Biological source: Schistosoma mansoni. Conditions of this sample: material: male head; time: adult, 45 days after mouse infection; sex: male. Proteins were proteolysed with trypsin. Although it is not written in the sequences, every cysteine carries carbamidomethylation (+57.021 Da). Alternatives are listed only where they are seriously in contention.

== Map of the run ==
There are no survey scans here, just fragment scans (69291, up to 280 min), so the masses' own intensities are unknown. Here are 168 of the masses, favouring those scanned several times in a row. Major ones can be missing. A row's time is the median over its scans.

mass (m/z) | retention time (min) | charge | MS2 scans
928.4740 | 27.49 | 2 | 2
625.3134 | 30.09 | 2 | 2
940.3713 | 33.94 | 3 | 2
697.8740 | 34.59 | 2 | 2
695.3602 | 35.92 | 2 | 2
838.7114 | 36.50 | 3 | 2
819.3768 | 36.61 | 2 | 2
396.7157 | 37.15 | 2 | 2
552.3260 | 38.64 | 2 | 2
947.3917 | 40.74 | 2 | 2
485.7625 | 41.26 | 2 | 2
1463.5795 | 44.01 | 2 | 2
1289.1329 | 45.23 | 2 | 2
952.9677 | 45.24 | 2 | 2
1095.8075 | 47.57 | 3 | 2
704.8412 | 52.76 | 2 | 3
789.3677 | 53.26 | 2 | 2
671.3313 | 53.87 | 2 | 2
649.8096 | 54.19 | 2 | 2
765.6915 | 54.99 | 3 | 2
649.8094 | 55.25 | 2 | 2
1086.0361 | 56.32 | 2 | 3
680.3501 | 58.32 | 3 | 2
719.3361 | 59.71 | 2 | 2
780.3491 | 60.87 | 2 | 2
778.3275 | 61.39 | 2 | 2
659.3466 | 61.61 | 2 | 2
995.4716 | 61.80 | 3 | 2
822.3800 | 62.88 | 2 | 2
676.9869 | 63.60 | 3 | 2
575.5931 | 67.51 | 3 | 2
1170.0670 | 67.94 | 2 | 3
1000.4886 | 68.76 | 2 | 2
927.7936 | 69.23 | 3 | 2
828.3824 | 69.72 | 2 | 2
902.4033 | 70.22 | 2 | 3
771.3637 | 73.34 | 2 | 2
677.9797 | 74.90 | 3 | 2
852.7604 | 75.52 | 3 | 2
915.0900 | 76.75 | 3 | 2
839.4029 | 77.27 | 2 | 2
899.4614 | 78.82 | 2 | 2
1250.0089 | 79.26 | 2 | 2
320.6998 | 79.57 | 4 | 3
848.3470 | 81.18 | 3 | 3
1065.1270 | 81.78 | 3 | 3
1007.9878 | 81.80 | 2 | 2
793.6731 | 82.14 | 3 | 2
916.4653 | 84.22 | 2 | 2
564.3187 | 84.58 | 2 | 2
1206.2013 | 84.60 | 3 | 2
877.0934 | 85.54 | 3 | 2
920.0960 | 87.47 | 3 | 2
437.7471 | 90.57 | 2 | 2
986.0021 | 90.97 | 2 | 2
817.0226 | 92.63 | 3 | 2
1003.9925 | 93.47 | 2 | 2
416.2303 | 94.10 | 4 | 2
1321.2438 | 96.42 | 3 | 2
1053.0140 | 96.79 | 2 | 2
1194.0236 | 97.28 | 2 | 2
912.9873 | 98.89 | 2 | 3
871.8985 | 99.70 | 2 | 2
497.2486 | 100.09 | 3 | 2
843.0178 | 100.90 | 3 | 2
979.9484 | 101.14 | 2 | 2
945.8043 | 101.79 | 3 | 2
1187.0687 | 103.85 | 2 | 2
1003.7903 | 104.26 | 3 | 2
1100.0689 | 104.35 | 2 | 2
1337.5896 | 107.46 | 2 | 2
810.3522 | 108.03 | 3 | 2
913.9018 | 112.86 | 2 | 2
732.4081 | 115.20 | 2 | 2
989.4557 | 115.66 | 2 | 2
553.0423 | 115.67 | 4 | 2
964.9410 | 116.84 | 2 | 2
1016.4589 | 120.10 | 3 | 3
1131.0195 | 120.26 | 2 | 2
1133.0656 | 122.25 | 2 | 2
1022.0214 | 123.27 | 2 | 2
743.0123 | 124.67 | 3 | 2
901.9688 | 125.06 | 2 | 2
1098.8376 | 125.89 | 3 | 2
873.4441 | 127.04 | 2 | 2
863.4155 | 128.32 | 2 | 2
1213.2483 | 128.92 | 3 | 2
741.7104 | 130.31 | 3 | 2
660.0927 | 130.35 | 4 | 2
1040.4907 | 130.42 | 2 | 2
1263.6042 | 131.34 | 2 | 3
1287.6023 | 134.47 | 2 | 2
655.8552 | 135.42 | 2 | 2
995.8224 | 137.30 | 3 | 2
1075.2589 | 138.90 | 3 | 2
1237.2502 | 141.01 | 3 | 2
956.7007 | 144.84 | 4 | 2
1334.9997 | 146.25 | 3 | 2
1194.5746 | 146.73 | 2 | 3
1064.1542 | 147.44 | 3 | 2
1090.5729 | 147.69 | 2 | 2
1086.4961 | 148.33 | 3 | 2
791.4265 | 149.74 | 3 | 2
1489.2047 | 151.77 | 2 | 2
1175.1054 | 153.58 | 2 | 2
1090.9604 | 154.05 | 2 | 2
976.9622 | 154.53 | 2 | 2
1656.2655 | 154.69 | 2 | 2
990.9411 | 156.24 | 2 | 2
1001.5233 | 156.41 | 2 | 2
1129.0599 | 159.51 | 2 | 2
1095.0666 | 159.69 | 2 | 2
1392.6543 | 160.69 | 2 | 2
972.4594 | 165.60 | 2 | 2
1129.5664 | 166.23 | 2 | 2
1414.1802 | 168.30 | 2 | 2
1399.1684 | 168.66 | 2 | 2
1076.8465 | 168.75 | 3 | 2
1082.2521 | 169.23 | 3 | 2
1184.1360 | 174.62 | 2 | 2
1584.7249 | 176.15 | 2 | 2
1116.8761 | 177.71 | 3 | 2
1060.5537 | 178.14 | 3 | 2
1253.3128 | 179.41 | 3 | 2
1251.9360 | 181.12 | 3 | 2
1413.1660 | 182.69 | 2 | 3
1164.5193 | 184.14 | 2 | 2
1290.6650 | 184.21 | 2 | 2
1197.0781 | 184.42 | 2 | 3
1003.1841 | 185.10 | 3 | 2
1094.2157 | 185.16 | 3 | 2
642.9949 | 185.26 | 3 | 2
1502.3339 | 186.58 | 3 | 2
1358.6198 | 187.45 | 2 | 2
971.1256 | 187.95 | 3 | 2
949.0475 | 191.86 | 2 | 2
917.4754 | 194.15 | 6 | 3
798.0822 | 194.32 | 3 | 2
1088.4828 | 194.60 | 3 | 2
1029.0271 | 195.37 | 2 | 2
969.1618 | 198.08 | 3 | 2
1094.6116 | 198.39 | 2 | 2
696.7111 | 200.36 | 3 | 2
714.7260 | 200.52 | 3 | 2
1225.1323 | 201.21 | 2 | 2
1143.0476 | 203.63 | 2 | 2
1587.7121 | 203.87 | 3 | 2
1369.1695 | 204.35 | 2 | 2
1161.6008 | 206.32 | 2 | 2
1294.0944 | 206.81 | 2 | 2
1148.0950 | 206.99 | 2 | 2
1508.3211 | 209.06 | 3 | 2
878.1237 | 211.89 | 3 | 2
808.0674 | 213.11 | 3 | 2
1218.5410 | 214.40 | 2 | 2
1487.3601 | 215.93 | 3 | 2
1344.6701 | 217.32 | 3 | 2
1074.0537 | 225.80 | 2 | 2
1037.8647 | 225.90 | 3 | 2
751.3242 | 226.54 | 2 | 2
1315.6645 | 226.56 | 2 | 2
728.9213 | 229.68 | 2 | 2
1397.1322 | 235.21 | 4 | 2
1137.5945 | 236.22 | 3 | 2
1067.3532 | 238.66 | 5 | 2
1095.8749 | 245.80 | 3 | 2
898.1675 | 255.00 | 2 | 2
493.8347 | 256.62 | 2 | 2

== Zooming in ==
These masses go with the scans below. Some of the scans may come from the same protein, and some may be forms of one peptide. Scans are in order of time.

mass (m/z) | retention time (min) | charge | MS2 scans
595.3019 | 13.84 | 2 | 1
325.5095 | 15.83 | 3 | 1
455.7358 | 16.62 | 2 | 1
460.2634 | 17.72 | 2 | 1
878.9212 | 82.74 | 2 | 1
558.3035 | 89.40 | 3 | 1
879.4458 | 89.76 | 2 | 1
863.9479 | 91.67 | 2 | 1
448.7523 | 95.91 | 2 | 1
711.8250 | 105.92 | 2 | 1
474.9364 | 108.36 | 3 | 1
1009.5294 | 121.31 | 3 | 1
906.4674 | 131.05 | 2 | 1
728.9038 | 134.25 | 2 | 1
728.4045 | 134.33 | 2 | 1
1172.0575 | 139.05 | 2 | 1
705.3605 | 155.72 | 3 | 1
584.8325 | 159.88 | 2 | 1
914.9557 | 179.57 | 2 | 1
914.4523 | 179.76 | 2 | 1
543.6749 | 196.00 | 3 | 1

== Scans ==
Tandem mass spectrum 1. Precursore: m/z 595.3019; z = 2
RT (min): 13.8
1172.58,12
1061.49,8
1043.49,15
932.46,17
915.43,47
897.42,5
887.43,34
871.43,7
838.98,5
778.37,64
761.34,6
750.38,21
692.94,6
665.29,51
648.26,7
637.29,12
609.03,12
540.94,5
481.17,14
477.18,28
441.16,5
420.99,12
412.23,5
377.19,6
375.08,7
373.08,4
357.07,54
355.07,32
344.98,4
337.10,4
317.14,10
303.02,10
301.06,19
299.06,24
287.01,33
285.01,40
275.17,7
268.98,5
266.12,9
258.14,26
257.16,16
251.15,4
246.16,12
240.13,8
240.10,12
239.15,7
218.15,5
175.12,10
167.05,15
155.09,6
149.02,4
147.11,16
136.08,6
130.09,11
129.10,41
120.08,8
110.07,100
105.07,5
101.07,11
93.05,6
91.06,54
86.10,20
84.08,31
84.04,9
Match: RYESELHQK
ID confidence: very high, 99%
Close rivals: -
Peak assignments:
84.04 imm. E-H2O
84.08 imm. K-NH3
86.10 imm. L/I
101.07 imm. Q
110.07 imm. H
129.10 y1-H2O
130.09 y1-NH3
136.08 imm. Y
147.11 y1
257.16 y2-H2O
258.14 y2-NH3
275.17 y2
412.23 y3
637.29 a5
648.26 b5-NH3
665.29 b5
750.38 a6
761.34 b6-NH3
778.37 b6
887.43 a7
897.42 b7-H2O
915.43 b7
1043.49 b8

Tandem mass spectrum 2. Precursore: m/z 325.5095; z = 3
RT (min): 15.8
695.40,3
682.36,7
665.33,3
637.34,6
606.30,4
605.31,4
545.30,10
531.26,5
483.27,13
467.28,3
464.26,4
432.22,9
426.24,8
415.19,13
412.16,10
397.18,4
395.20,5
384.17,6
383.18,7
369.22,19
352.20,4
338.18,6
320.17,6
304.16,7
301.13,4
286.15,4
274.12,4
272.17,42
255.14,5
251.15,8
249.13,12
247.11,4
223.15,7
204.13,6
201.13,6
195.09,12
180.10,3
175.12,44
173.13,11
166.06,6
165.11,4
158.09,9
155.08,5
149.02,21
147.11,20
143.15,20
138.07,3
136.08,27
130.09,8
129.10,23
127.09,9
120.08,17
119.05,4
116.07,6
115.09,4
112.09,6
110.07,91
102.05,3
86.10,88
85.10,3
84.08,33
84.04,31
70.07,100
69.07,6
Match: SLHGPGGPPR
ID confidence: very high, 99%
Close rivals: -
Peak assignments:
70.07 imm. P
86.10 imm. L/I
110.07 imm. H
112.09 imm. R-NH3
127.09 internal-GP-CO
155.08 internal-GP
158.09 y1-NH3
173.13 a2
175.12 y1
195.09 internal-HG
223.15 internal-LH-CO
251.15 internal-LH
255.14 y2-NH3
272.17 y2
320.17 b3-H2O
338.18 b3
352.20 y3-NH3
369.22 y3
395.20 b4
426.24 y4
483.27 y5
531.26 b6-H2O
606.30 b7
637.34 y7

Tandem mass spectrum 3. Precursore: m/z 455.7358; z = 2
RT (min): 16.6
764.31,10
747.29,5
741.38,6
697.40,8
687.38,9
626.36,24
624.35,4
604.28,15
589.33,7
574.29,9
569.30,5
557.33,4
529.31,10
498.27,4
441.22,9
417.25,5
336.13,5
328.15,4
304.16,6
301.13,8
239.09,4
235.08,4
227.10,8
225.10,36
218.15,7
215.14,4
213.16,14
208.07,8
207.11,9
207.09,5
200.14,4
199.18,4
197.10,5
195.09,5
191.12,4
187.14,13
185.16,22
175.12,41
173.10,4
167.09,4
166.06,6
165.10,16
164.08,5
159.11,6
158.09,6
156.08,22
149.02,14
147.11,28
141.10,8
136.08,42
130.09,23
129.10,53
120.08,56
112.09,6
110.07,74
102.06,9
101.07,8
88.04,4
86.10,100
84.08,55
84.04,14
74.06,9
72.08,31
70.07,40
Match: none found

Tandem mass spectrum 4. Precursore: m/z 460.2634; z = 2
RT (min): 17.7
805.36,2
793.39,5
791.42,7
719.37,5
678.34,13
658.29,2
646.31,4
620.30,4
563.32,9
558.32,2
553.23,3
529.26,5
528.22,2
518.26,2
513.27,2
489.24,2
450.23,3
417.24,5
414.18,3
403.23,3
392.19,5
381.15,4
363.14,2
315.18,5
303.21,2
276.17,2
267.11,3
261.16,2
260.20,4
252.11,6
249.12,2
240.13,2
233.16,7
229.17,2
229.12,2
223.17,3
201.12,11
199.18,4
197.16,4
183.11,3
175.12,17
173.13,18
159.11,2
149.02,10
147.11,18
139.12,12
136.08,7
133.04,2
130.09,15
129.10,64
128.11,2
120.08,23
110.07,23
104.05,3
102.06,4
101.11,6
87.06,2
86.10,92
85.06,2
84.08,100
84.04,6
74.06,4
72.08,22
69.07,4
Match: KLDITSSR
ID confidence: very high, 99%
Close rivals: -
Peak assignments:
74.06 imm. T
84.08 imm. K-NH3
86.10 imm. L/I
101.11 a1
175.12 y1
450.23 y4
563.32 y5
678.34 y6
791.42 y7

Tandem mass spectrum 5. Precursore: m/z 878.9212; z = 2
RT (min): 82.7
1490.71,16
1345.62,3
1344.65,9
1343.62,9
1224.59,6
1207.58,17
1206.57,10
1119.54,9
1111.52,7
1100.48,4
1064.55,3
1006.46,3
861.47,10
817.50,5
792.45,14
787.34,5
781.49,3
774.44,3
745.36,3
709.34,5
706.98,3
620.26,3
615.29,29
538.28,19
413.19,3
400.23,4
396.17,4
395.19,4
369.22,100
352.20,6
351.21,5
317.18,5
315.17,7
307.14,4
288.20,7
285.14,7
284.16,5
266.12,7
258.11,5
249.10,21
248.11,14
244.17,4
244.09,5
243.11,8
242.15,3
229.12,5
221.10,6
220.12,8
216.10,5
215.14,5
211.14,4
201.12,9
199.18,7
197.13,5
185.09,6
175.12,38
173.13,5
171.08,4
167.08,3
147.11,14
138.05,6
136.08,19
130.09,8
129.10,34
Match: QHFHSLIYDYGYGR selected as M+1
ID confidence: very high, 99%
Close rivals: -
Peak assignments:
136.08 imm. Y
175.12 y1
248.11 b2-H2O
249.10 b2-NH3
266.12 b2
395.19 b3-H2O
396.17 b3-NH3
413.19 b3
615.29 y5
620.26 b5-NH3
1006.46 y8
1119.54 y9
1206.57 y10
1343.62 y11
1490.71 y12

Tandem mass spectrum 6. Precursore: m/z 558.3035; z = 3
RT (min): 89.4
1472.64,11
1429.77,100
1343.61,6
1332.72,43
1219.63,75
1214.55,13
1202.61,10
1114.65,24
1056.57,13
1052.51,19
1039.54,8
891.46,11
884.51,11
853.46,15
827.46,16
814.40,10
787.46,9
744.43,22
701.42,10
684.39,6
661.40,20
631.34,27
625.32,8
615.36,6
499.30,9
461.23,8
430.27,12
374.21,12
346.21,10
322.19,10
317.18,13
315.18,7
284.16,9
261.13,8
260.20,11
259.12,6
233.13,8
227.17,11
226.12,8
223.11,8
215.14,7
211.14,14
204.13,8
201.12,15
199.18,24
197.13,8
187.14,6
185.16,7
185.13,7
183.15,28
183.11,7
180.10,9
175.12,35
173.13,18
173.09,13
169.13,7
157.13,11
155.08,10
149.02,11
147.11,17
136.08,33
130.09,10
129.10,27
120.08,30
Match: GSVPIYWSQRPNLR
ID confidence: high, 90%
Close rivals: -
Peak assignments:
136.08 imm. Y
175.12 y1
226.12 b3-H2O
284.16 internal-SVP
374.21 internal-PIY
499.30 y4
853.46 y7-NH3
1039.54 y8-NH3
1056.57 y8
1202.61 y9-NH3
1219.63 y9
1332.72 y10
1429.77 y11

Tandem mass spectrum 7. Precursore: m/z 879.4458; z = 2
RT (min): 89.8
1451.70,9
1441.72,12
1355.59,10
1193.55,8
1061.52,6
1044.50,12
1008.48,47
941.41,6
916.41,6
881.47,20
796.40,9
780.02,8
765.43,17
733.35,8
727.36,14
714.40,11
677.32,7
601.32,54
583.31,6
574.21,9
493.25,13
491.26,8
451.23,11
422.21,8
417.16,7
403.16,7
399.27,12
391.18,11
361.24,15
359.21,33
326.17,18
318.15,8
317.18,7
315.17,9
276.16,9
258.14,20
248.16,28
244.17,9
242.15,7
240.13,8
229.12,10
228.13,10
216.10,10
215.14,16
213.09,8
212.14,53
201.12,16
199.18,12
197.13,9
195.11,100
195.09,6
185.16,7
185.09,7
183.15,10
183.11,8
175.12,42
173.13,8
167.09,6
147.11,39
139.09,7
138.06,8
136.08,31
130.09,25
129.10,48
Match: NLGHAYAM(+15.99)AVLPLDEK
ID confidence: very high, 99%
Close rivals: -
Peak assignments:
129.10 y1-H2O
130.09 y1-NH3
136.08 imm. Y
147.11 y1
228.13 b2
258.14 y2-H2O
276.16 y2
318.15 internal-M(+15.99)AV
326.17 internal-PLD
391.18 y3
422.21 b4
493.25 b5
583.31 y5-H2O
601.32 y5
714.40 y6
727.36 b7
733.35 b14-NH3 2+
1044.50 b10

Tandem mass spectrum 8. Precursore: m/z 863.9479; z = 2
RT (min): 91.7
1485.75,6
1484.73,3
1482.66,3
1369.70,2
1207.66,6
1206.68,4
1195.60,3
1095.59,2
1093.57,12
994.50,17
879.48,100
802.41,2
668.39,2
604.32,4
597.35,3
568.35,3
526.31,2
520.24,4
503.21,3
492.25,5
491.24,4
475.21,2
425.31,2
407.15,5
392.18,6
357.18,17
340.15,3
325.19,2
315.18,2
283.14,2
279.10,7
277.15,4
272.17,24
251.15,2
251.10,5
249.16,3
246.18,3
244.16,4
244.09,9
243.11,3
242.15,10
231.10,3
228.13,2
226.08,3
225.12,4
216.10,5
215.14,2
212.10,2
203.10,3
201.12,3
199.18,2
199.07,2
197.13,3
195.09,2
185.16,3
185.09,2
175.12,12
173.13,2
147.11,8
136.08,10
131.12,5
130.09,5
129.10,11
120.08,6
Match: LQDYLVDPNAAHLTR selected as M+1
ID confidence: high, 90%
Close rivals: -
Peak assignments:
136.08 imm. Y
175.12 y1
197.13 internal-LT-H2O
212.10 internal-PN
215.14 internal-LT
216.10 internal-QD-CO
225.12 b2-NH3
242.15 b2
244.09 internal-QD
249.16 internal-YL-CO
251.10 internal-DY-CO
251.15 internal-HL
277.15 internal-YL
279.10 internal-DY
283.14 internal-PNA
340.15 b3-NH3
357.18 b3
392.18 internal-DYL
407.15 internal-QDY
491.24 internal-PNAAH
503.21 b4-NH3
520.24 b4
526.31 y4
597.35 y5
604.32 internal-PNAAHL
668.39 y6
879.48 y8
994.50 y9
1093.57 y10

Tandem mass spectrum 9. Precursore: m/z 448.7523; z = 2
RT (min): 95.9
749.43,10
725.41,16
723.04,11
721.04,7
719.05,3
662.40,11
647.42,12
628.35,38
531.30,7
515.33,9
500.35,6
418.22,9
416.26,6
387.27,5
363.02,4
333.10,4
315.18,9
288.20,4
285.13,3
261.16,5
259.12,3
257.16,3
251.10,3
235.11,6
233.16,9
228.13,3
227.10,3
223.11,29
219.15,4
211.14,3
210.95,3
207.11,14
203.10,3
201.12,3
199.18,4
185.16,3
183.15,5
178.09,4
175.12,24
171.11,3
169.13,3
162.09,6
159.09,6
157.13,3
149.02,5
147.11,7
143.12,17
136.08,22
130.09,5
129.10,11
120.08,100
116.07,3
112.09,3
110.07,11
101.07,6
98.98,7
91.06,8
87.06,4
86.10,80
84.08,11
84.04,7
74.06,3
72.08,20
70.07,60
Match: FSFVQLR
ID confidence: very high, 99%
Close rivals: -
Peak assignments:
72.08 imm. V
84.04 imm. Q-NH3
86.10 imm. L/I
101.07 imm. Q
112.09 imm. R-NH3
120.08 imm. F
175.12 y1
207.11 a2
235.11 b2
288.20 y2
416.26 y3
515.33 y4
662.40 y5
749.43 y6

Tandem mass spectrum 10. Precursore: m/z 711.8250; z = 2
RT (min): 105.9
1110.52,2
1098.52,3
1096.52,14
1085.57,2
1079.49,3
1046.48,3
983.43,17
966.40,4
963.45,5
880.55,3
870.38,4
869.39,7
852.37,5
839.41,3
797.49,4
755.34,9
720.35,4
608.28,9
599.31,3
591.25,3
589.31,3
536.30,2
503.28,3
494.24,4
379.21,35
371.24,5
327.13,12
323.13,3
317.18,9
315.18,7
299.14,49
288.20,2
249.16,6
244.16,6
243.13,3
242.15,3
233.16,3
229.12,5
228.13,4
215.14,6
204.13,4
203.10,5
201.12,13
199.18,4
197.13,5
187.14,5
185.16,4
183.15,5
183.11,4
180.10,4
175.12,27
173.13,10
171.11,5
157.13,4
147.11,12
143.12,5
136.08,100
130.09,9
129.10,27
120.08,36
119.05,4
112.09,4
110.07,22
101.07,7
Match: YYLNNFNDGFR
ID confidence: very high, 99%
Close rivals: -
Peak assignments:
112.09 imm. R-NH3
120.08 imm. F
136.08 imm. Y
175.12 y1
228.13 internal-LN
299.14 a2
327.13 b2
379.21 y3
494.24 y4
591.25 y5-NH3
608.28 y5
755.34 y6
852.37 y7-NH3
869.39 y7
966.40 y8-NH3
983.43 y8
1079.49 y9-NH3
1096.52 y9

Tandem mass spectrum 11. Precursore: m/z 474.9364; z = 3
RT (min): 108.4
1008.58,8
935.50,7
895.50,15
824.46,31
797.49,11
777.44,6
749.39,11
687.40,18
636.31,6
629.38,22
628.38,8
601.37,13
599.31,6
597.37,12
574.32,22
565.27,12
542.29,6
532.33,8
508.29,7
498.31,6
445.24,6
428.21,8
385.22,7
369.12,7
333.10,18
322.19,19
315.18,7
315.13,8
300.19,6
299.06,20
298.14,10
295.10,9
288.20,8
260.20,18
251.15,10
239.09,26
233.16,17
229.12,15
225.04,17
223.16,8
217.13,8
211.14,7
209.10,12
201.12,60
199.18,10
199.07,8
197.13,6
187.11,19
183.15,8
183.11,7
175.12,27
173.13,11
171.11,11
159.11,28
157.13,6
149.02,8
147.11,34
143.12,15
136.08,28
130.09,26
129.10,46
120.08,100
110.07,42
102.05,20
Match: VESVLAHIANEIK
ID confidence: very high, 99%
Close rivals: -
Peak assignments:
102.05 imm. E
110.07 imm. H
129.10 y1-H2O
130.09 y1-NH3
147.11 y1
201.12 a2
229.12 b2
260.20 y2
298.14 b3-H2O
300.19 internal-SVL
315.13 internal-ANE
322.19 internal-LAH
428.21 internal-IANE
574.32 y5
687.40 y6
824.46 y7
895.50 y8
1008.58 y9

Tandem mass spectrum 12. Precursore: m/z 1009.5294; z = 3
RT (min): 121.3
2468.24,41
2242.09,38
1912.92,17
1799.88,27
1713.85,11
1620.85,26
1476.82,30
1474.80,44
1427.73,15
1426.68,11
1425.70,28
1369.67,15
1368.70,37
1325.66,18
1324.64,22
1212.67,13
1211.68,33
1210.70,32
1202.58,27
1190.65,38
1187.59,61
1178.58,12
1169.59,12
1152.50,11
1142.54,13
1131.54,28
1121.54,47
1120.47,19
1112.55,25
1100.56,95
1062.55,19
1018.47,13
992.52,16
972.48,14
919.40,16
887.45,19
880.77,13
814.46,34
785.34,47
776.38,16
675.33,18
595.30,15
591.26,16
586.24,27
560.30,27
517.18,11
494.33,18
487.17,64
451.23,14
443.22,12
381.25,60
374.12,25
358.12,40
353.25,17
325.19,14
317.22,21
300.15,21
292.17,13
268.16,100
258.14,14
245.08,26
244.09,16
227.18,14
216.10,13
Match: YKPAVLLGGSQLSSSITHSPNLTDNEIGK
ID confidence: high, 90%
Close rivals: -
Peak assignments:
268.16 internal-PAV
292.17 b2
300.15 internal-EIG
317.22 y3
325.19 internal-PNL
381.25 internal-PAVL
443.22 b4-NH3
494.33 internal-PAVLL
560.30 y5
675.33 y6
776.38 y7
1100.56 y10
1112.55 y22-H2O 2+
1121.54 y22 2+
1169.59 y11-H2O
1187.59 y11
1324.64 y12
1425.70 y13
1799.88 y17
2242.09 y22
2468.24 y24

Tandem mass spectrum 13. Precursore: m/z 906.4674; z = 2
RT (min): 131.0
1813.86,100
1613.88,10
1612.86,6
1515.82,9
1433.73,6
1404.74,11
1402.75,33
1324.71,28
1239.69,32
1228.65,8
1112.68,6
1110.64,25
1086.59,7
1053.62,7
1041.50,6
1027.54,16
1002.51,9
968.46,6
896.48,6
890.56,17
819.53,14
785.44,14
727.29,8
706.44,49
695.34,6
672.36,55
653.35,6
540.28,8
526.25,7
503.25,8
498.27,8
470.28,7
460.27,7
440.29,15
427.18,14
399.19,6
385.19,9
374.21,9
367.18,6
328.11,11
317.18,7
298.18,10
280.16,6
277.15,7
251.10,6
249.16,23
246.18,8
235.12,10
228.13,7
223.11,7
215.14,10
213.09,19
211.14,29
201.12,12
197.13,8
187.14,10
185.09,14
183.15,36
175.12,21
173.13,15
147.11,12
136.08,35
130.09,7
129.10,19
Match: not identified

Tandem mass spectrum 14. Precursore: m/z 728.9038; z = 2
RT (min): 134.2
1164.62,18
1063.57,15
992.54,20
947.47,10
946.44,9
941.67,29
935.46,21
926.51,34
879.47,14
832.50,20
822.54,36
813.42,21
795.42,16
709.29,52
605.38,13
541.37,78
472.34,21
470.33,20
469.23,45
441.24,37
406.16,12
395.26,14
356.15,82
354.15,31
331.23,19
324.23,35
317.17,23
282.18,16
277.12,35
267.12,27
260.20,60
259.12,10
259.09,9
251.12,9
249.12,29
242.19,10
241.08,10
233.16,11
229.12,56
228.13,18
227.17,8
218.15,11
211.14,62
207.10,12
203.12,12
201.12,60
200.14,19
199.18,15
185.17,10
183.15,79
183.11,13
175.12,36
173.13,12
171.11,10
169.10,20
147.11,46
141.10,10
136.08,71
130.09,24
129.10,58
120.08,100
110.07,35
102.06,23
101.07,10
Match: VEFEEPAIPIIAK selected as M+1
ID confidence: very high, 99%
Close rivals: -
Peak assignments:
102.06 imm. E
120.08 imm. F
129.10 y1-H2O
130.09 y1-NH3
147.11 y1
200.14 y2-H2O
201.12 a2
218.15 y2
229.12 b2
282.18 internal-PAI
324.23 internal-IPI
331.23 y3
356.15 internal-EEP
395.26 internal-AIPI
406.16 internal-EFE
541.37 y5
822.54 y8

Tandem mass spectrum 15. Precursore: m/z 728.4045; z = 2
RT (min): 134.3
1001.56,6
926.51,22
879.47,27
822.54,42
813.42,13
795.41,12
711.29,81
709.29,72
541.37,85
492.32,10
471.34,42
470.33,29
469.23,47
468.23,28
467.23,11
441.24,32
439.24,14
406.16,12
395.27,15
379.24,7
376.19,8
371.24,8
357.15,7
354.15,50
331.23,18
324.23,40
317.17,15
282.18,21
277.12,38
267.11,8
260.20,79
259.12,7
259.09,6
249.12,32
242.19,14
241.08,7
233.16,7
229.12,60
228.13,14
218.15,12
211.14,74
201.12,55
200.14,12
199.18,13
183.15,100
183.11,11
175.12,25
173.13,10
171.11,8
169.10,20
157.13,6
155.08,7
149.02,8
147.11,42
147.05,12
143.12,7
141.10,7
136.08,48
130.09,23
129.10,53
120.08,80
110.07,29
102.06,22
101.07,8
Match: VEFEEPAIPIIAK
ID confidence: very high, 99%
Close rivals: -
Peak assignments:
102.06 imm. E
120.08 imm. F
129.10 y1-H2O
130.09 y1-NH3
147.11 y1
200.14 y2-H2O
201.12 a2
218.15 y2
229.12 b2
282.18 internal-PAI
324.23 internal-IPI
331.23 y3
376.19 b3
379.24 internal-PAIP
395.27 internal-AIPI
406.16 internal-EFE
492.32 internal-PAIPI
541.37 y5
822.54 y8

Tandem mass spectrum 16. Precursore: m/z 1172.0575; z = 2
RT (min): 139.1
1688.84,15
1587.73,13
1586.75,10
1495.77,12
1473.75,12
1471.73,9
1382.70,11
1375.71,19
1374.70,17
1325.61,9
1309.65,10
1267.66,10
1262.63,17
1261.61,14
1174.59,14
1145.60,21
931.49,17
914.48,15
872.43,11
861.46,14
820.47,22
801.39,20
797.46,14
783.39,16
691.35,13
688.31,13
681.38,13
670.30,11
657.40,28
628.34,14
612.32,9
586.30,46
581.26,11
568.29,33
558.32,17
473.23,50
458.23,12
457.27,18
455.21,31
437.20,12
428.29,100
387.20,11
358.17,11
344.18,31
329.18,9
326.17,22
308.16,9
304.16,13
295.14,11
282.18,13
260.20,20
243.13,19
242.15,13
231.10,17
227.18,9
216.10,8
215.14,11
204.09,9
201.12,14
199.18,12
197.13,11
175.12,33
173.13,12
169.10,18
Match: SIWANNADYCSLQYAGTPALK
ID confidence: high, 90%
Close rivals: -
Peak assignments:
173.13 a2
201.12 b2
260.20 y2
282.18 internal-PAL
329.18 internal-SLQ
387.20 b3
428.29 y4
458.23 b4
657.40 y7
820.47 y8
931.49 y9-NH3
1471.73 y13
1586.75 y14

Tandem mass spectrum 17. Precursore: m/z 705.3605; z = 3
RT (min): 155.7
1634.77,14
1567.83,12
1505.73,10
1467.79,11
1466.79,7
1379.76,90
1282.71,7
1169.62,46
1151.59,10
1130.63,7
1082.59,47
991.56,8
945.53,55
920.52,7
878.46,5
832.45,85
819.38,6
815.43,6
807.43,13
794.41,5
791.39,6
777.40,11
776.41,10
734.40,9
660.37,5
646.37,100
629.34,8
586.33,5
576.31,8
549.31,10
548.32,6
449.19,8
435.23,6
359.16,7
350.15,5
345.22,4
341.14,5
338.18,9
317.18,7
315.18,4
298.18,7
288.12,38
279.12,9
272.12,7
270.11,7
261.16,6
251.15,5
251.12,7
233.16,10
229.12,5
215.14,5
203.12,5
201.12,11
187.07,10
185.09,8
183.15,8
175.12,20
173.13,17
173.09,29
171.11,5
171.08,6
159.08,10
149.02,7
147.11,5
Match: TADASTTSPLSHLWPGFGLR
ID confidence: very high, 99%
Close rivals: -
Peak assignments:
159.08 internal-AS
171.11 internal-GL
173.09 b2
173.13 internal-LS-CO
175.12 y1
185.09 internal-SP
187.07 internal-AD
201.12 internal-LS
251.15 internal-HL
270.11 b3-H2O
288.12 b3
298.18 internal-SPL
315.18 y6-NH3 2+
338.18 internal-LSH
341.14 b4-H2O
345.22 y3
359.16 b4
435.23 internal-PLSH
548.32 internal-PLSHL
549.31 y5
576.31 y10-H2O 2+
629.34 y6-NH3
646.37 y6
734.40 internal-PLSHLW
815.43 y7-NH3
832.45 y7
878.46 y16 2+
945.53 y8
1082.59 y9
1169.62 y10
1282.71 y11
1379.76 y12
1466.79 y13
1467.79 y13 13C
1567.83 y14

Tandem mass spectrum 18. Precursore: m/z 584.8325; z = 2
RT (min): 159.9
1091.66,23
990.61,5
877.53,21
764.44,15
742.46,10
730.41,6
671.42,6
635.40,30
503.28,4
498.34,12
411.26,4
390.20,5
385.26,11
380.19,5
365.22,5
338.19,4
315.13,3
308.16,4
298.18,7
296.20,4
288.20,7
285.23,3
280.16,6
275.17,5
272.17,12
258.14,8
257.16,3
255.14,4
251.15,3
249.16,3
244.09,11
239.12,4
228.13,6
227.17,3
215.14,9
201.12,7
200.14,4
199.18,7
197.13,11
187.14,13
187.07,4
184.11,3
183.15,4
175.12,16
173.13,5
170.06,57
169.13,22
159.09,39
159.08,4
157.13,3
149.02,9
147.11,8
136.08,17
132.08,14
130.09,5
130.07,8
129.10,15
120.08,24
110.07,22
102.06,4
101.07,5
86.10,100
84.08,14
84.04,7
Match: (-17.03)-QTIINLLDQK
ID confidence: very high, 99%
Close rivals: -
Peak assignments:
84.04 a1
84.08 imm. K-NH3
86.10 imm. L/I
101.07 imm. Q
129.10 y1-H2O
130.09 y1-NH3
147.11 y1
257.16 y2-H2O
258.14 y2-NH3
275.17 y2
298.18 a3
308.16 b3-H2O
390.20 y3
503.28 y4
730.41 y6

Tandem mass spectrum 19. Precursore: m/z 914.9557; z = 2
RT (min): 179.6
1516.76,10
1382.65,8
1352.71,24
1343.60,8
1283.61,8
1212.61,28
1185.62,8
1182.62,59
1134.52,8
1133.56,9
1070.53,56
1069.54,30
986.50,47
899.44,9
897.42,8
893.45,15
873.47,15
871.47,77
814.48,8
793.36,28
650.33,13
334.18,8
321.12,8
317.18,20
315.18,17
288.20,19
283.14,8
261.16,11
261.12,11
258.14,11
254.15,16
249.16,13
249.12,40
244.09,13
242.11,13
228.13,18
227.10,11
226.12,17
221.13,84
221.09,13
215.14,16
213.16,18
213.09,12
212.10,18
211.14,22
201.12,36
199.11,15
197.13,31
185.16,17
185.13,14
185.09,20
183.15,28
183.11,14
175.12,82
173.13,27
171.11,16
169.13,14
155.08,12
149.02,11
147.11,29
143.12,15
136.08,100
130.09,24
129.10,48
Match: TFYGILM(+15.99)DGYYSIIR selected as M+1
ID confidence: low, 60%
Close rivals: -
Peak assignments:
136.08 imm. Y
175.12 y1
221.13 a2
249.12 b2
288.20 y2
334.18 internal-YGI
871.47 y7
986.50 y8
1182.62 y10-CH4SO

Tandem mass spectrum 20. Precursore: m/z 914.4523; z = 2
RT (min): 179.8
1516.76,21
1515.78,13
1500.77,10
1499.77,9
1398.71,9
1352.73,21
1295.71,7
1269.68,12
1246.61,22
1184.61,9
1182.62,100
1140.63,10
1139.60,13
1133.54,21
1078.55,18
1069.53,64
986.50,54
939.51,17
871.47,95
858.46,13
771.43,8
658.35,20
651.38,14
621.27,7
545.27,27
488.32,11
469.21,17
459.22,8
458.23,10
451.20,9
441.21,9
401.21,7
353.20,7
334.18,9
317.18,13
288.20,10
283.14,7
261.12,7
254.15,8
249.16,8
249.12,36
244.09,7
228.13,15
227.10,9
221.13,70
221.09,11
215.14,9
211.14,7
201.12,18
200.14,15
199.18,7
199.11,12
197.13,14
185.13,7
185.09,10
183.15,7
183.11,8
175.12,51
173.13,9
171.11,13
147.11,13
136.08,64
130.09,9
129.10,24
Match: TFYGILM(+15.99)DGYYSIIR
ID confidence: very high, 99%
Close rivals: -
Peak assignments:
136.08 imm. Y
171.11 internal-GI
173.13 internal-SI-CO
175.12 y1
183.11 internal-SI-H2O
201.12 internal-SI
221.09 internal-YG
221.13 a2
249.12 b2
261.12 internal-LM(+15.99)
288.20 y2
334.18 internal-YGI
451.20 b4-H2O
469.21 b4
488.32 y4
651.38 y5
871.47 y7
986.50 y8
1069.53 y9-CH4SO
1133.54 y9
1182.62 y10-CH4SO
1246.61 y10
1352.73 y12-CH4SO
1398.71 y12-H2O
1515.78 y13-CH4SO

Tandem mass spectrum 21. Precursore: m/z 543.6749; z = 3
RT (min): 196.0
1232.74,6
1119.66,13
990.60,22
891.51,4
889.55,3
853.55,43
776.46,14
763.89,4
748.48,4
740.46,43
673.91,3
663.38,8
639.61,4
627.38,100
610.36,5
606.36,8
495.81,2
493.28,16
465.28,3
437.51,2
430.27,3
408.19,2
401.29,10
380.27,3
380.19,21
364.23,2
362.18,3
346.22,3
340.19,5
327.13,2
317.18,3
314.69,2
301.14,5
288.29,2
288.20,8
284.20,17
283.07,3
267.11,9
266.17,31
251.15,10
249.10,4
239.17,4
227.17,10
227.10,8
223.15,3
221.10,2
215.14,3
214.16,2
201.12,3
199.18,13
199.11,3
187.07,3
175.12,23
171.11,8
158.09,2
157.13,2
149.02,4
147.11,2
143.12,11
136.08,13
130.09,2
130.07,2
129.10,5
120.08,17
Match: LGILLEHLIPELLR
ID confidence: very high, 99%
Close rivals: -
Peak assignments:
143.12 a2
158.09 y1-NH3
171.11 b2
175.12 y1
199.11 internal-PE-CO
199.18 internal-IL-CO
223.15 internal-HL-CO
227.10 internal-PE
227.17 internal-IL
249.10 internal-EH-H2O
251.15 internal-HL
267.11 internal-EH
284.20 b3
288.20 y2
340.19 internal-IPE
364.23 internal-HLI
380.19 internal-LEH
401.29 y3
493.28 internal-LLEH
495.81 y8 2+
610.36 y5-NH3
627.38 y5
740.46 y6
776.46 b7
853.55 y7
889.55 b8
990.60 y8
1119.66 y9
1232.74 y10

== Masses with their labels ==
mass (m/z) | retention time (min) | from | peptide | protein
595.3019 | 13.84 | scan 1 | RYESELHQK | PCI domain-containing protein (A0A3Q0KVL4)
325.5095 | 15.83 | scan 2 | SLHGPGGPPR | Phosphatidylinositol-3-phosphatase SAC1 (G4VJY4)
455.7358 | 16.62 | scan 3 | no label | -
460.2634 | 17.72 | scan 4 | KLDITSSR | PCI domain-containing protein (A0A3Q0KVL4)
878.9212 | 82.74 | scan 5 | QHFHSLIYDYGYGR selected as M+1 | Phosphatidylinositol-3-phosphatase SAC1 (G4VJY4)
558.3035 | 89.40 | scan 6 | GSVPIYWSQRPNLR | Phosphatidylinositol-3-phosphatase SAC1 (G4VJY4)
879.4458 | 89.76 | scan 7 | NLGHAYAM(+15.99)AVLPLDEK | Phosphatidylinositol-3-phosphatase SAC1 (G4VJY4)
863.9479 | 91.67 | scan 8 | LQDYLVDPNAAHLTR selected as M+1 | Epidermal growth factor receptor kinase substrate eps8-related protein (A0A5K4ED01)
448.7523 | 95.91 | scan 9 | FSFVQLR | Phosphatidylinositol-3-phosphatase SAC1 (G4VJY4)
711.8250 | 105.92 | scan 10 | YYLNNFNDGFR | Phosphatidylinositol-3-phosphatase SAC1 (G4VJY4)
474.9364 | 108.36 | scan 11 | VESVLAHIANEIK | PCI domain-containing protein (A0A3Q0KVL4)
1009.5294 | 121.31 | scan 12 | YKPAVLLGGSQLSSSITHSPNLTDNEIGK | Phosphatidylinositol-3-phosphatase SAC1 (G4VJY4)
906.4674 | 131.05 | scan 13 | no label | -
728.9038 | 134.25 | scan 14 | VEFEEPAIPIIAK selected as M+1 | Phosphatidylinositol-3-phosphatase SAC1 (G4VJY4)
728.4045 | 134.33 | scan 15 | VEFEEPAIPIIAK | Phosphatidylinositol-3-phosphatase SAC1 (G4VJY4)
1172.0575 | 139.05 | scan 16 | SIWANNADYCSLQYAGTPALK | Phosphatidylinositol-3-phosphatase SAC1 (G4VJY4)
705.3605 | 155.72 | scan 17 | TADASTTSPLSHLWPGFGLR | Phosphatidylinositol-3-phosphatase SAC1 (G4VJY4)
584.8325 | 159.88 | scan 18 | (-17.03)-QTIINLLDQK | Phosphatidylinositol-3-phosphatase SAC1 (G4VJY4)
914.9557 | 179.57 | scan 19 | TFYGILM(+15.99)DGYYSIIR selected as M+1 (uncertain) | Phosphatidylinositol-3-phosphatase SAC1 (G4VJY4), if the peptide is right
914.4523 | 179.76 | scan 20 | TFYGILM(+15.99)DGYYSIIR | Phosphatidylinositol-3-phosphatase SAC1 (G4VJY4)
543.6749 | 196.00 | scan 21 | LGILLEHLIPELLR | Phosphatidylinositol-3-phosphatase SAC1 (G4VJY4)

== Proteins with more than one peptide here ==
- Scans 1, 4 and 11: 3 peptides of PCI domain-containing protein (A0A3Q0KVL4). These scans cover residues 113-120, 175-187 and 193-201 of its 281 residues.
- Scans 2, 5, 6, 7, 9, 10, 12, 14, 15, 16, 17, 18, 20 and 21: 13 peptides of Phosphatidylinositol-3-phosphatase SAC1 (G4VJY4). These scans cover residues 37-49, 266-315, 327-350, 355-370, 391-404, 466-485, 488-508, 518-543 and 565-574 of its 648 residues. Scan 19 may belong here too.